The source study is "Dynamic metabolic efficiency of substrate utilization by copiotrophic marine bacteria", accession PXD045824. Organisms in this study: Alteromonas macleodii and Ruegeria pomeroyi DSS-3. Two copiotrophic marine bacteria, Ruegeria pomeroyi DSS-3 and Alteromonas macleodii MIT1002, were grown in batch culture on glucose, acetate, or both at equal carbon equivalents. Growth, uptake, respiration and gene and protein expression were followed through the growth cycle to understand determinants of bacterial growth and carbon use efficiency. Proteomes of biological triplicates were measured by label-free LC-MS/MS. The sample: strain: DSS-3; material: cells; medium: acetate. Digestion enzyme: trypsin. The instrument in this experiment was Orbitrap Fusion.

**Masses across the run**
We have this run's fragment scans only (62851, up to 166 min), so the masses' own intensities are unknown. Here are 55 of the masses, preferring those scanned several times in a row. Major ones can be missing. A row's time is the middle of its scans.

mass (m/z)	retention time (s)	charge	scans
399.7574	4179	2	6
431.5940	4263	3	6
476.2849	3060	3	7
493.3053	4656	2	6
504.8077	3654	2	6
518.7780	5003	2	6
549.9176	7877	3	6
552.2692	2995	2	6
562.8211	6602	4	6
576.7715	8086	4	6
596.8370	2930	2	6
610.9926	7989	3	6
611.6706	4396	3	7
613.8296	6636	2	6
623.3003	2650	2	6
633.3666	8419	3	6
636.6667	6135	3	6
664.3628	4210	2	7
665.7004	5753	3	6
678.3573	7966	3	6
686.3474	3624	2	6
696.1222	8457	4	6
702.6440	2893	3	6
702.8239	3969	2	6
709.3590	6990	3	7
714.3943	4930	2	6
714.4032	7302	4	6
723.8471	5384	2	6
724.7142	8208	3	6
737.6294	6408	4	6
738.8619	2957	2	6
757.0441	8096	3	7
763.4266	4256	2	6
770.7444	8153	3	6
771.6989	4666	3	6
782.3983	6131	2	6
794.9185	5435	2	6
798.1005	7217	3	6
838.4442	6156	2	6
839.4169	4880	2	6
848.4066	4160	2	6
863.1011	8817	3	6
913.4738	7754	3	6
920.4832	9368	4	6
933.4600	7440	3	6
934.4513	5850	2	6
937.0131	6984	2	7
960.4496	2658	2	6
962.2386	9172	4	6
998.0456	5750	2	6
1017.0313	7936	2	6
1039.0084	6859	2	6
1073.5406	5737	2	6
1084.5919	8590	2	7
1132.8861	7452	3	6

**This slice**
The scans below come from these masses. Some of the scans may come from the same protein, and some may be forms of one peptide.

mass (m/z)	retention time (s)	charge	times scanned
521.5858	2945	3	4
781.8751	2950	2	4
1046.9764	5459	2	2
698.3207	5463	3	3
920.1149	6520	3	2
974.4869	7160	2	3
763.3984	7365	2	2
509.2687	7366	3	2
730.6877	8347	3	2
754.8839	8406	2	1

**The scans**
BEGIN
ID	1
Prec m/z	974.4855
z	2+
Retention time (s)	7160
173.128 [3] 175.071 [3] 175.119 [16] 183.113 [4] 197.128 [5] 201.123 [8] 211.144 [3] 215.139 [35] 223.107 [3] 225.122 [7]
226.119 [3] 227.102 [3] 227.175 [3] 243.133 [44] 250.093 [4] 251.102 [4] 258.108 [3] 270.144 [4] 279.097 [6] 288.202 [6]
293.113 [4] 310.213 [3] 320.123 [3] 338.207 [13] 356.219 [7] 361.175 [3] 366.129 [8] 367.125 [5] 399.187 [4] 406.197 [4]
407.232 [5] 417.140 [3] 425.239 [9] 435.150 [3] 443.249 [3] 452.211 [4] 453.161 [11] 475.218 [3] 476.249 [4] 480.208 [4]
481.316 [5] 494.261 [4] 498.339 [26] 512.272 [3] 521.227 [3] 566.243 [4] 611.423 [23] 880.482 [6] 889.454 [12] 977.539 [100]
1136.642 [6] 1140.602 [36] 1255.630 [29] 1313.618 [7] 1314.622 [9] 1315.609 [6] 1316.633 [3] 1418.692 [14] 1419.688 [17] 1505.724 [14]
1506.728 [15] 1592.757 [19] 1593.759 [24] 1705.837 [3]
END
Likeliest peptide: ELLSSYDYPGD(-h2o)DIPIIR
Conf.: uncertain
Next best: ELLSSYDYPGDD(-h2o)IPIIR (uncertain)
Same sequence; the site is what is uncertain.
Source protein: Elongation factor Tu (tuf1, Q5LMR5)
Ion assignments, taking the likeliest candidate: 977.539: y9 | 243.133: b2 | 1140.602: y10 | 215.139: a2 | 1255.630: y11 | 498.339: y4 | 1593.759: y14 M+1 | 611.423: y5 | 1592.757: y14 | 1419.688: y12 M+1 | 175.119: y1 | 1506.728: y13 M+1 | 1418.692: y12 | 1505.724: y13 | 338.207: b3-H2O | 453.161: internal SSYD | 425.239: b4-H2O | 366.129: internal SYD | 201.123: internal LS | 356.219: b3 | 225.122: b2-H2O | 880.482: y8 | 279.097: internal YD | 288.202: y2 | 367.125: internal PGD(-h2o)D | 481.316: y4-NH3 | 183.113: internal LS-H2O | 480.208: internal PGD(-h2o)DI | 251.102: internal SY | 1705.837: y15 | 223.107: internal SY-CO | 443.249: b4 | 211.144: internal IP | 512.272: b5-H2O | 173.128: internal LS-CO | 227.175: internal LL | 175.071: internal SS

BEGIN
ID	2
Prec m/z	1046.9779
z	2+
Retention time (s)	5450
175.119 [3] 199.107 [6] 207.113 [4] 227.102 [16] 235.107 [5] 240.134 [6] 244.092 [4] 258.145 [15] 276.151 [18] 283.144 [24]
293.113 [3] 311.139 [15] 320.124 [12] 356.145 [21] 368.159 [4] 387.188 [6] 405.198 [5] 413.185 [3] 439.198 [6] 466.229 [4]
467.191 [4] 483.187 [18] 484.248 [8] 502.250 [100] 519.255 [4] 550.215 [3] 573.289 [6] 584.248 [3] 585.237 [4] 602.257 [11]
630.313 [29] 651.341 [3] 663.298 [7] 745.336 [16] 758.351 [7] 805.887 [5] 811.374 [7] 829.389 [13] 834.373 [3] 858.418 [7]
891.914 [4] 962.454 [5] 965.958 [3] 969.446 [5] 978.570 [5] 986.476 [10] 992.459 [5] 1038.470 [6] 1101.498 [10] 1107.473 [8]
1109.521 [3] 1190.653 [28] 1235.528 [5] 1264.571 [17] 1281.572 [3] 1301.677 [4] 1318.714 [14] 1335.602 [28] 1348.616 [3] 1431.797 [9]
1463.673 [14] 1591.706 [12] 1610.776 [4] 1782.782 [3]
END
Likeliest peptide: YFGDFKAYDQIDGAPEEK
Conf.: secure
Next best: none close
Source protein: Elongation factor Tu (tuf1, Q5LMR5)
Ion assignments: 502.250: y4 | 630.313: y6 | 1335.602: y12 | 283.144: a2 | 356.145: internal PEE | 276.151: y2 | 483.187: b4 | 1264.571: y11 | 227.102: internal PE | 745.336: y7 | 258.145: y2-H2O | 311.139: b2 | 829.389: b7 | 1591.706: b14 | 320.124: internal FGD | 1101.498: y10 | 986.476: y9 | 484.248: y4-H2O | 1107.473: b9 | 858.418: y8 | 811.374: b7-H2O | 758.351: b6 | 387.188: y3-H2O | 573.289: y5 | 1038.470: parent-NH3++ | 199.107: internal PE-CO | 805.887: y14++ | 969.446: y9-NH3 | 992.459: b8 | 235.107: internal AY | 1235.528: b10 | 405.198: y3 | 368.159: b3 | 207.113: internal AY-CO | 467.191: internal FGDF | 244.092: internal DQ | 1610.776: y14 | 891.914: y16++ | 1348.616: b11

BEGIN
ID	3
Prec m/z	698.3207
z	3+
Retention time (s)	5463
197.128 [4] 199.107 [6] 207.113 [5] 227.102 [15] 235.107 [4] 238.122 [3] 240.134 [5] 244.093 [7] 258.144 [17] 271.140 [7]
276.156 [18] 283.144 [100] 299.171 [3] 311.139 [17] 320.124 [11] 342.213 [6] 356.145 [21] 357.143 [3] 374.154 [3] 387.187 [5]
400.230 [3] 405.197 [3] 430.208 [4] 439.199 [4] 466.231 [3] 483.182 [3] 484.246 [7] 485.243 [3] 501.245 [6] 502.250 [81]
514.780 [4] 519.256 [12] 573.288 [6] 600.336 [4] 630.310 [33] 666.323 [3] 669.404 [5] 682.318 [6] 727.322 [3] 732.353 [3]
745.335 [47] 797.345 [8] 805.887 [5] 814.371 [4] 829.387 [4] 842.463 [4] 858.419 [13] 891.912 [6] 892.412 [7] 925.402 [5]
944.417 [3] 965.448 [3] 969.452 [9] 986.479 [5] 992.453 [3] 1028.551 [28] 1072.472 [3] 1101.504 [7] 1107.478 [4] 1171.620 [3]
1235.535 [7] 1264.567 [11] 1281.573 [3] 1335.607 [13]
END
Same neutral mass as scan 2, at another charge and at about the same time. Shared peaks include that scan's y7, y8, y9, y10, y11, y12, y14++ and y16++.
Likeliest peptide: YFGDFKAYDQIDGAPEEK
Conf.: secure
Next best: none close
Source protein: Elongation factor Tu (tuf1, Q5LMR5)
Ion assignments: 283.144: a2 | 502.250: y4 | 745.335: y7 | 630.310: y6 | 356.145: internal PEE | 276.156: y2 | 258.144: y2-H2O | 311.139: b2 | 227.102: internal PE | 1335.607: y12 | 858.419: y8 | 320.124: internal FGD | 1264.567: y11 | 969.452: y9-NH3 | 244.093: internal DQ | 892.412: y16++ M+1 | 1101.504: y10 | 1235.535: b10 | 199.107: internal PE-CO | 573.288: y5 | 891.912: y16++ | 986.479: y9 | 207.113: internal AY-CO | 387.187: y3-H2O | 805.887: y14++ | 1107.478: b9 | 829.387: b7 | 235.107: internal AY | 732.353: y13++ | 405.197: y3 | 483.182: b4 | 727.322: y7-H2O | 965.448: y17++ | 992.453: b8

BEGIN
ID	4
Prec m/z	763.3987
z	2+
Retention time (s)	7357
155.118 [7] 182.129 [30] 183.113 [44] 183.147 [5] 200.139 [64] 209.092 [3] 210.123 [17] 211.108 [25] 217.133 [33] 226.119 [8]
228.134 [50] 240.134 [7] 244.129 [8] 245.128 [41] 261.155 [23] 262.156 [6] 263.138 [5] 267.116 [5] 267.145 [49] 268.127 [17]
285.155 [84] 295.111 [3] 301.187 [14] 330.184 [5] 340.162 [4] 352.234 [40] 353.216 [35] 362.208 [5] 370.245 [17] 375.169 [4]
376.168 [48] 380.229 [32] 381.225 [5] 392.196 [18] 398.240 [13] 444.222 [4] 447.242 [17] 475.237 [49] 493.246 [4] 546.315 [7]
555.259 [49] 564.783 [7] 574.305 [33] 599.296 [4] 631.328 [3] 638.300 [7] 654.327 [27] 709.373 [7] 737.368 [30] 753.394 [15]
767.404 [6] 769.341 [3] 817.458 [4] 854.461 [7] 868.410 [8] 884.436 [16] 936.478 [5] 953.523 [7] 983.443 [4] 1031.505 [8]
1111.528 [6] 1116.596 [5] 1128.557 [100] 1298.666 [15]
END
Likeliest peptide: QVGIPFMVVYMNK
Conf.: secure
Next best: none close
Source protein: Elongation factor Tu (tuf1, Q5LMR5)
Ion assignments: 1128.557: y9 | 285.155: b3 | 200.139: a2 | 228.134: b2 | 475.237: internal PFMV | 555.259: y4 | 267.145: b3-H2O | 376.168: internal PFM | 245.128: internal PF | 574.305: internal PFMVV | 217.133: internal PF-CO | 380.229: b4-H2O | 737.368: internal PFMVVY | 654.327: y5 | 211.108: b2-NH3 | 261.155: y2 | 392.196: y3 | 268.127: b3-NH3 | 210.123: b2-H2O | 370.245: a4 | 884.436: y7 | 753.394: y6 | 1298.666: y11 | 398.240: b4 | 244.129: y2-NH3 | 1031.505: y8 | 564.783: y9++ | 953.523: b9-H2O | 854.461: b8-H2O | 1111.528: y9-NH3 | 1116.596: b10-H2O | 263.138: internal VY | 330.184: internal MVV | 362.208: internal VVY | 267.116: internal YM-CO | 375.169: y3-NH3 | 493.246: internal MVVY | 295.111: internal YM

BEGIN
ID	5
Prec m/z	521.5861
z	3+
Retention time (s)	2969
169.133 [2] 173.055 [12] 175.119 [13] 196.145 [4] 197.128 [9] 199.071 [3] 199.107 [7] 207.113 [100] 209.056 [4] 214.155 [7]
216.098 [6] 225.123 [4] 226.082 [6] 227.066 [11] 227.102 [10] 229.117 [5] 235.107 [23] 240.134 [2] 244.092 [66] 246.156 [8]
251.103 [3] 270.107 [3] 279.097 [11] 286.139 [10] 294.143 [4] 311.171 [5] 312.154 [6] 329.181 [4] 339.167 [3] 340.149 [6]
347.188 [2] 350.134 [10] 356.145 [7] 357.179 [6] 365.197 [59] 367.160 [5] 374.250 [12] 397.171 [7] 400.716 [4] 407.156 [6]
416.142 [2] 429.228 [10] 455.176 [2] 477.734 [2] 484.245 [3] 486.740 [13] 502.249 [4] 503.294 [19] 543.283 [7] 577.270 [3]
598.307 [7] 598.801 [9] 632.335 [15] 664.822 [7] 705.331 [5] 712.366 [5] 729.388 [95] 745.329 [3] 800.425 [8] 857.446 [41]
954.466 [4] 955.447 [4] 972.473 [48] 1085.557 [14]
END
Likeliest peptide: AYDQIDGAPEEKAR
Conf.: secure
Next best: none close
Source protein: Elongation factor Tu (tuf1, Q5LMR5)
Ion assignments: 207.113: a2 | 729.388: y6 | 244.092: internal DQ | 365.197: y6++ | 972.473: y9 | 857.446: y8 | 235.107: b2 | 503.294: y4 | 632.335: y5 | 1085.557: y10 | 175.119: y1 | 486.740: y9++ | 173.055: internal DG | 374.250: y3 | 279.097: internal YD | 429.228: y8++ | 286.139: internal IDG | 350.134: b3 | 227.102: internal PE | 598.801: y11-NH3++ | 246.156: y2 | 800.425: y7 | 664.822: y12++ | 543.283: y10++ | 598.307: y11-H2O++ | 356.145: internal PEE | 199.107: internal PE-CO | 216.098: internal DQ-CO | 357.179: internal DQI | 407.156: internal YDQ | 311.171: internal EKA-H2O | 229.117: internal ID | 712.366: y6-NH3 | 954.466: y9-H2O | 955.447: y9-NH3 | 329.181: internal EKA | 400.716: y7++ | 251.103: internal YD-CO | 477.734: y9-H2O++

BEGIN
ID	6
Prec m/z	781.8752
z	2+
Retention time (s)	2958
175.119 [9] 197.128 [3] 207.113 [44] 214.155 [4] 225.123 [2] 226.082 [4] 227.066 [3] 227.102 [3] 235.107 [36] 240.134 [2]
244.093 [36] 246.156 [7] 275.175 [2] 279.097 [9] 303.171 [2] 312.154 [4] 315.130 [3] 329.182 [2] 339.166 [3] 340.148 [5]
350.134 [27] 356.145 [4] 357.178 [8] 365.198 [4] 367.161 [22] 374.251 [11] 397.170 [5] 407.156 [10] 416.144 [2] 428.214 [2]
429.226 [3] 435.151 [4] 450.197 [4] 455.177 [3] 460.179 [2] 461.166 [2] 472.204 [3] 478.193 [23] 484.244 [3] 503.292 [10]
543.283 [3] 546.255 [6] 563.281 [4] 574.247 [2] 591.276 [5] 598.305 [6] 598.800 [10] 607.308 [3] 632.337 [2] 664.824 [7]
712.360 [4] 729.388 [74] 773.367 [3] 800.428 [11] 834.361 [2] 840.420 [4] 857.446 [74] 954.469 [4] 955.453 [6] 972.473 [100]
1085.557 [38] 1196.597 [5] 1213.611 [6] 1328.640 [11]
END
The same neutral mass as scan 5, in a different charge state and at about the same time. The peaks in common include that scan's y6, y7, y8, y8++, y9, y10, y10++ and y12++.
Likeliest peptide: AYDQIDGAPEEKAR
Conf.: secure
Next best: none close
Source protein: Elongation factor Tu (tuf1, Q5LMR5)
Ion assignments: 972.473: y9 | 729.388: y6 | 857.446: y8 | 207.113: a2 | 1085.557: y10 | 235.107: b2 | 244.093: internal DQ | 350.134: b3 | 478.193: b4 | 1328.640: y12 | 800.428: y7 | 374.251: y3 | 407.156: internal YDQ | 598.800: y11-NH3++ | 503.292: y4 | 175.119: y1 | 279.097: internal YD | 357.178: internal DQI | 246.156: y2 | 664.824: y12++ | 955.453: y9-NH3 | 598.305: y11-H2O++ | 1213.611: y11 | 1196.597: y11-NH3 | 591.276: b5 | 954.469: y9-H2O | 563.281: a5 | 356.145: internal PEE | 712.360: y6-NH3 | 450.197: a4 | 840.420: y8-NH3 | 429.226: y8++ | 472.204: internal DQID | 543.283: y10++ | 607.308: y11++ | 773.367: parent-NH3++ | 227.102: internal PE | 632.337: y5 | 461.166: b4-NH3 | 574.247: b5-NH3 | 834.361: b8 | 329.182: internal EKA | 460.179: b4-H2O

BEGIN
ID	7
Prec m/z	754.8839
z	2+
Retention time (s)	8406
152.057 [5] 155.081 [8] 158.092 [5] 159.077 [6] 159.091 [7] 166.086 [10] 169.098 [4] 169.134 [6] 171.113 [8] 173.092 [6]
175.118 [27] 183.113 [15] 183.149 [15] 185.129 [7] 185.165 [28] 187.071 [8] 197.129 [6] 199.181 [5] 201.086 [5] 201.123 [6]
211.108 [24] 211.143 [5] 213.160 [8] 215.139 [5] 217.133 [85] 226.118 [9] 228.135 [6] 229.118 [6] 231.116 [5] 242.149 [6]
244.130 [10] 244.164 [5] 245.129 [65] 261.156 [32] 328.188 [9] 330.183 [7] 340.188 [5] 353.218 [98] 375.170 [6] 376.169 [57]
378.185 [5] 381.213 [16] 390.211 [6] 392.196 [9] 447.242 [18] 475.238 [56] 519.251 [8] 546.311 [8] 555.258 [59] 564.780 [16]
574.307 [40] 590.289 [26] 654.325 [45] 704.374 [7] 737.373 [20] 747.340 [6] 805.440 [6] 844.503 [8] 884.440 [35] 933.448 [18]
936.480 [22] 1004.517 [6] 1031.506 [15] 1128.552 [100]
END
Against scan 4, the neutral mass is about 17.03 Da lighter. The peaks in common include scan 4's y2, y3, y4, y5, y7, y8, y9 and y9++. Shifted by that mass: that scan's b2 to 211.108, b4 to 381.213.
Likeliest peptide: (pyro)-QVGIPFMVVYMNK
Conf.: secure
Next best: none close
Source protein: Elongation factor Tu (tuf1, Q5LMR5)
Ion assignments: 1128.552: y9 | 353.218: a4 | 555.258: y4 | 376.169: internal PFM | 475.238: internal PFMV | 654.325: y5 | 574.307: internal PFMVV | 884.440: y7 | 261.156: y2 | 211.108: b2 | 737.373: internal PFMVVY | 564.780: y9++ | 381.213: b4 | 183.113: a2 | 1031.506: y8 | 244.130: y2-NH3 | 392.196: y3 | 330.183: internal MVV | 375.170: y3-NH3 | 378.185: internal FMV

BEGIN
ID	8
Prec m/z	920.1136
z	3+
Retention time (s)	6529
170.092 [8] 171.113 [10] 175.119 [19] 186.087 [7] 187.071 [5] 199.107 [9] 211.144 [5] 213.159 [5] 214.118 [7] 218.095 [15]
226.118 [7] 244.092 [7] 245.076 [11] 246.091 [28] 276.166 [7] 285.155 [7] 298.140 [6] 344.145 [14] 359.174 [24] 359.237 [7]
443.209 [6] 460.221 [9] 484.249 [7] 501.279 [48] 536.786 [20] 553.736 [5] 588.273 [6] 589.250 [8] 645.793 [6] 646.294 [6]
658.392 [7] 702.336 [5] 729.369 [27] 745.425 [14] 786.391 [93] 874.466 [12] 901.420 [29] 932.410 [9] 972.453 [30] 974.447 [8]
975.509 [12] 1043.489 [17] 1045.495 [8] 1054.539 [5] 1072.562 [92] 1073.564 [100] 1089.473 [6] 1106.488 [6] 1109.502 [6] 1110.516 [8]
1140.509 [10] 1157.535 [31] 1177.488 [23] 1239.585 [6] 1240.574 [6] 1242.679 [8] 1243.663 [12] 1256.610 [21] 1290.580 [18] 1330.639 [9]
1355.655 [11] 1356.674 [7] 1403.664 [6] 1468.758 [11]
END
Likeliest peptide: NMITGAAQM(ox)DGAILVVNAADGPMPQTR
Conf.: secure
Next best: none close
Source protein: Elongation factor Tu (tuf1, Q5LMR5)
Ion assignments: 786.391: y7 | 501.279: y4 | 1157.535: y11 | 972.453: y9 | 901.420: y8 | 246.091: b2 | 729.369: y6 | 359.174: b3 | 1177.488: b12 | 1256.610: y12 | 175.119: y1 | 1290.580: b13 | 1043.489: y10 | 218.095: a2 | 1355.655: y13 | 1468.758: y14 | 1140.509: y11-NH3 | 460.221: b4 | 186.087: internal NA | 226.118: internal PQ | 214.118: internal VN | 276.166: y2 | 484.249: y4-NH3 | 285.155: internal VNA | 244.092: internal DGA | 1239.585: y12-NH3 | 1403.664: b14 | 588.273: b6 | 187.071: internal AD | 213.159: internal LV
Probably co-isolated: EDVVANTDYVGEGYGIPTESGLEAIR (3+), giving 245.076: b2 | 344.145: b3 | 359.237: y3 | 443.209: b4 | 658.392: y6 | 874.466: y8 | 975.509: y9 | 1072.562: y10

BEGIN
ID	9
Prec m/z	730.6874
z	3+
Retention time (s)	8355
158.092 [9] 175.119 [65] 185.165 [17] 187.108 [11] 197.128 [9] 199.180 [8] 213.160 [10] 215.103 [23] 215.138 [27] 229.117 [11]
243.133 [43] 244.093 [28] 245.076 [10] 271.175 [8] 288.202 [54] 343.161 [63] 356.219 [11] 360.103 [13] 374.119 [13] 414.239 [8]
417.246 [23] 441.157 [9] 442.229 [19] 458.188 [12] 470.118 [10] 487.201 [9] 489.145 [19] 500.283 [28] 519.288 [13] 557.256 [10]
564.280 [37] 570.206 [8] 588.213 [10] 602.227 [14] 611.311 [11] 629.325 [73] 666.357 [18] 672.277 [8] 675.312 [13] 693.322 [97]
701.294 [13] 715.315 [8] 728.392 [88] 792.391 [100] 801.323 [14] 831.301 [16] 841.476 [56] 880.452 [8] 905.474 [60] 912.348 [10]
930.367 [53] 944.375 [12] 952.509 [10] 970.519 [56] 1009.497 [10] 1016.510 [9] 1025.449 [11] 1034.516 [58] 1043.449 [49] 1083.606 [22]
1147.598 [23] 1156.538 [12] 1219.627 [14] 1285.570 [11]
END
Likeliest peptide: VDQVDDEELLELVEM(ox)EIR
Conf.: secure
Next best: none close
Source protein: Elongation factor Tu (tuf1, Q5LMR5)
Ion assignments: 792.391: y6 | 693.322: y5 | 728.392: y6-CH4SO | 629.325: y5-CH4SO | 175.119: y1 | 343.161: b3 | 905.474: y7 | 1034.516: y8 | 970.519: y8-CH4SO | 841.476: y7-CH4SO | 288.202: y2 | 930.367: b8 | 1043.449: b9 | 243.133: internal EL | 564.280: y4 | 244.093: internal DQ | 500.283: y4-CH4SO | 215.138: internal EL-CO | 417.246: y3 | 215.103: b2 | 1147.598: y9 | 1083.606: y9-CH4SO | 489.145: internal DDEE | 442.229: b4 | 185.165: internal LV-CO | 801.323: b7 | 374.119: internal DEE | 360.103: internal DDE | 675.312: y5-H2O | 458.188: internal DQVD | 1156.538: b10 | 1285.570: b11 | 1025.449: b9-H2O | 356.219: internal ELL | 229.117: internal VE | 187.108: a2 | 213.160: internal LV | 557.256: b5 | 912.348: b8-H2O | 245.076: internal DE | 1016.510: y8-H2O | 487.201: internal DEEL | 158.092: y1-NH3 | 672.277: b6 | 271.175: y2-NH3

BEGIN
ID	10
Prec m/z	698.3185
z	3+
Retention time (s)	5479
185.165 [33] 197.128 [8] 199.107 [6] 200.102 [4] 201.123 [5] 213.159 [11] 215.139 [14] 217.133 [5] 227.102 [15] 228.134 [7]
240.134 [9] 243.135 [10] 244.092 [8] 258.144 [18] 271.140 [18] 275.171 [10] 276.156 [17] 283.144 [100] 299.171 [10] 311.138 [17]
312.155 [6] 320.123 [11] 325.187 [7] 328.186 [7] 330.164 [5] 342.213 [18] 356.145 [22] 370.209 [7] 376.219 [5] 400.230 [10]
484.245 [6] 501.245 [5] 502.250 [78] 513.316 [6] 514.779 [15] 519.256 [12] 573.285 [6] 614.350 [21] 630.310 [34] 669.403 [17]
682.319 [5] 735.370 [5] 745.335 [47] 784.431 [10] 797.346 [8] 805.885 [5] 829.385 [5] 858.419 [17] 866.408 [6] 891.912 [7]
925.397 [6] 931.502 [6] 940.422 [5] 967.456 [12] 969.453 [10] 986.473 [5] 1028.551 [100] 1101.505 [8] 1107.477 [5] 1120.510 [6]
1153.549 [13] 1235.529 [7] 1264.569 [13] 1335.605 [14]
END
Same precursor as scan 3 and at about the same time. Recurring here: that scan's y7, y8, y9, y10, y11, y12, y14++ and y16++.
Likeliest peptide: YFGDFKAYDQIDGAPEEK
Conf.: secure
Next best: none close
Source protein: Elongation factor Tu (tuf1, Q5LMR5)
Ion assignments: 283.144: a2 | 502.250: y4 | 745.335: y7 | 630.310: y6 | 356.145: internal PEE | 258.144: y2-H2O | 858.419: y8 | 276.156: y2 | 311.138: b2 | 227.102: internal PE | 1335.605: y12 | 1264.569: y11 | 320.123: internal FGD | 969.453: y9-NH3 | 244.092: internal DQ | 1101.505: y10 | 1235.529: b10 | 891.912: y16++ | 573.285: y5 | 199.107: internal PE-CO | 805.885: y14++ | 829.385: b7 | 1107.477: b9 | 986.473: y9
Probably co-isolated: LESVTMDMLGTAK (2+), giving 243.135: b2 | 330.164: b3 | 376.219: y4 | 735.370: y7 | 866.408: y8 | 967.456: y9

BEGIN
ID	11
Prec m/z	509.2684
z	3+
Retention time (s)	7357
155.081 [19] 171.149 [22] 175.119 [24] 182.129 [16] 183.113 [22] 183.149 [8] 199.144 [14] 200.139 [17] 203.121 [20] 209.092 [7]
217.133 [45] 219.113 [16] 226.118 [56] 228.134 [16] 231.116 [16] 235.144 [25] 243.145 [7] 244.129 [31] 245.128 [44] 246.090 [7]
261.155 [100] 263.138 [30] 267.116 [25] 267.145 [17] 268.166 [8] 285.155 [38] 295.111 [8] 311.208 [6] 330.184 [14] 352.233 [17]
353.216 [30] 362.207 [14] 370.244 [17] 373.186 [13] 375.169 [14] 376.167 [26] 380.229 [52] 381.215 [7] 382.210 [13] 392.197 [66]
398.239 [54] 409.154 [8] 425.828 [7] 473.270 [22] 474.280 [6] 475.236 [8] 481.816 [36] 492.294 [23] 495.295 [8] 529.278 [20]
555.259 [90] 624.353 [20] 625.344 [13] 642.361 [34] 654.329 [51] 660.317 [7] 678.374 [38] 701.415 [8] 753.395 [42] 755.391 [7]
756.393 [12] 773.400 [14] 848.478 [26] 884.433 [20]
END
Same neutral mass as scan 4, in a different charge state and at about the same time. Shared peaks include that scan's b3, b4, y2, y3, y4, y5, y6 and y7.
Likeliest peptide: QVGIPFMVVYMNK
Conf.: secure
Next best: none close
Source protein: Elongation factor Tu (tuf1, Q5LMR5)
Ion assignments: 261.155: y2 | 555.259: y4 | 392.197: y3 | 398.239: b4 | 380.229: b4-H2O | 654.329: y5 | 217.133: internal PF-CO | 245.128: internal PF | 753.395: y6 | 285.155: b3 | 642.361: b6 | 244.129: y2-NH3 | 263.138: internal VY | 376.167: internal PFM | 235.144: internal VY-CO | 267.116: internal YM-CO | 171.149: internal VV-CO | 884.433: y7 | 203.121: internal MV-CO | 624.353: b6-H2O | 200.139: a2 | 370.244: a4 | 267.145: b3-H2O | 231.116: internal MV | 228.134: b2 | 362.207: internal VVY | 375.169: y3-NH3 | 773.400: b7 | 199.144: internal VV | 330.184: internal MVV | 268.166: internal GIP | 409.154: internal YMN | 295.111: internal YM | 495.295: b5 | 475.236: internal PFMV | 243.145: y2-H2O | 246.090: internal MN | 755.391: b7-H2O | 381.215: b4-NH3

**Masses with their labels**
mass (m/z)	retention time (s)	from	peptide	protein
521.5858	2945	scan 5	AYDQIDGAPEEKAR	tuf1
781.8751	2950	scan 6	AYDQIDGAPEEKAR	tuf1
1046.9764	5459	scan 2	YFGDFKAYDQIDGAPEEK	tuf1
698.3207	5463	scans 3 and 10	YFGDFKAYDQIDGAPEEK	tuf1
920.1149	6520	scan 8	NMITGAAQM(ox)DGAILVVNAADGPMPQTR	tuf1
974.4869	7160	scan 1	ELLSSYDYPGD(-h2o)DIPIIR (site uncertain)	tuf1
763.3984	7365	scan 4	QVGIPFMVVYMNK	tuf1
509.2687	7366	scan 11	QVGIPFMVVYMNK	tuf1
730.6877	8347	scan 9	VDQVDDEELLELVEM(ox)EIR	tuf1
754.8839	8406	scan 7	(pyro)-QVGIPFMVVYMNK	tuf1

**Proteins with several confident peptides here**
- Scans 1, 2, 3, 4, 5, 6, 7, 8, 9, 10 and 11: 6 peptides of Elongation factor Tu (tuf1, Q5LMR5). These scans cover residues 35-54, 86-112 and 120-167 of its 391 residues.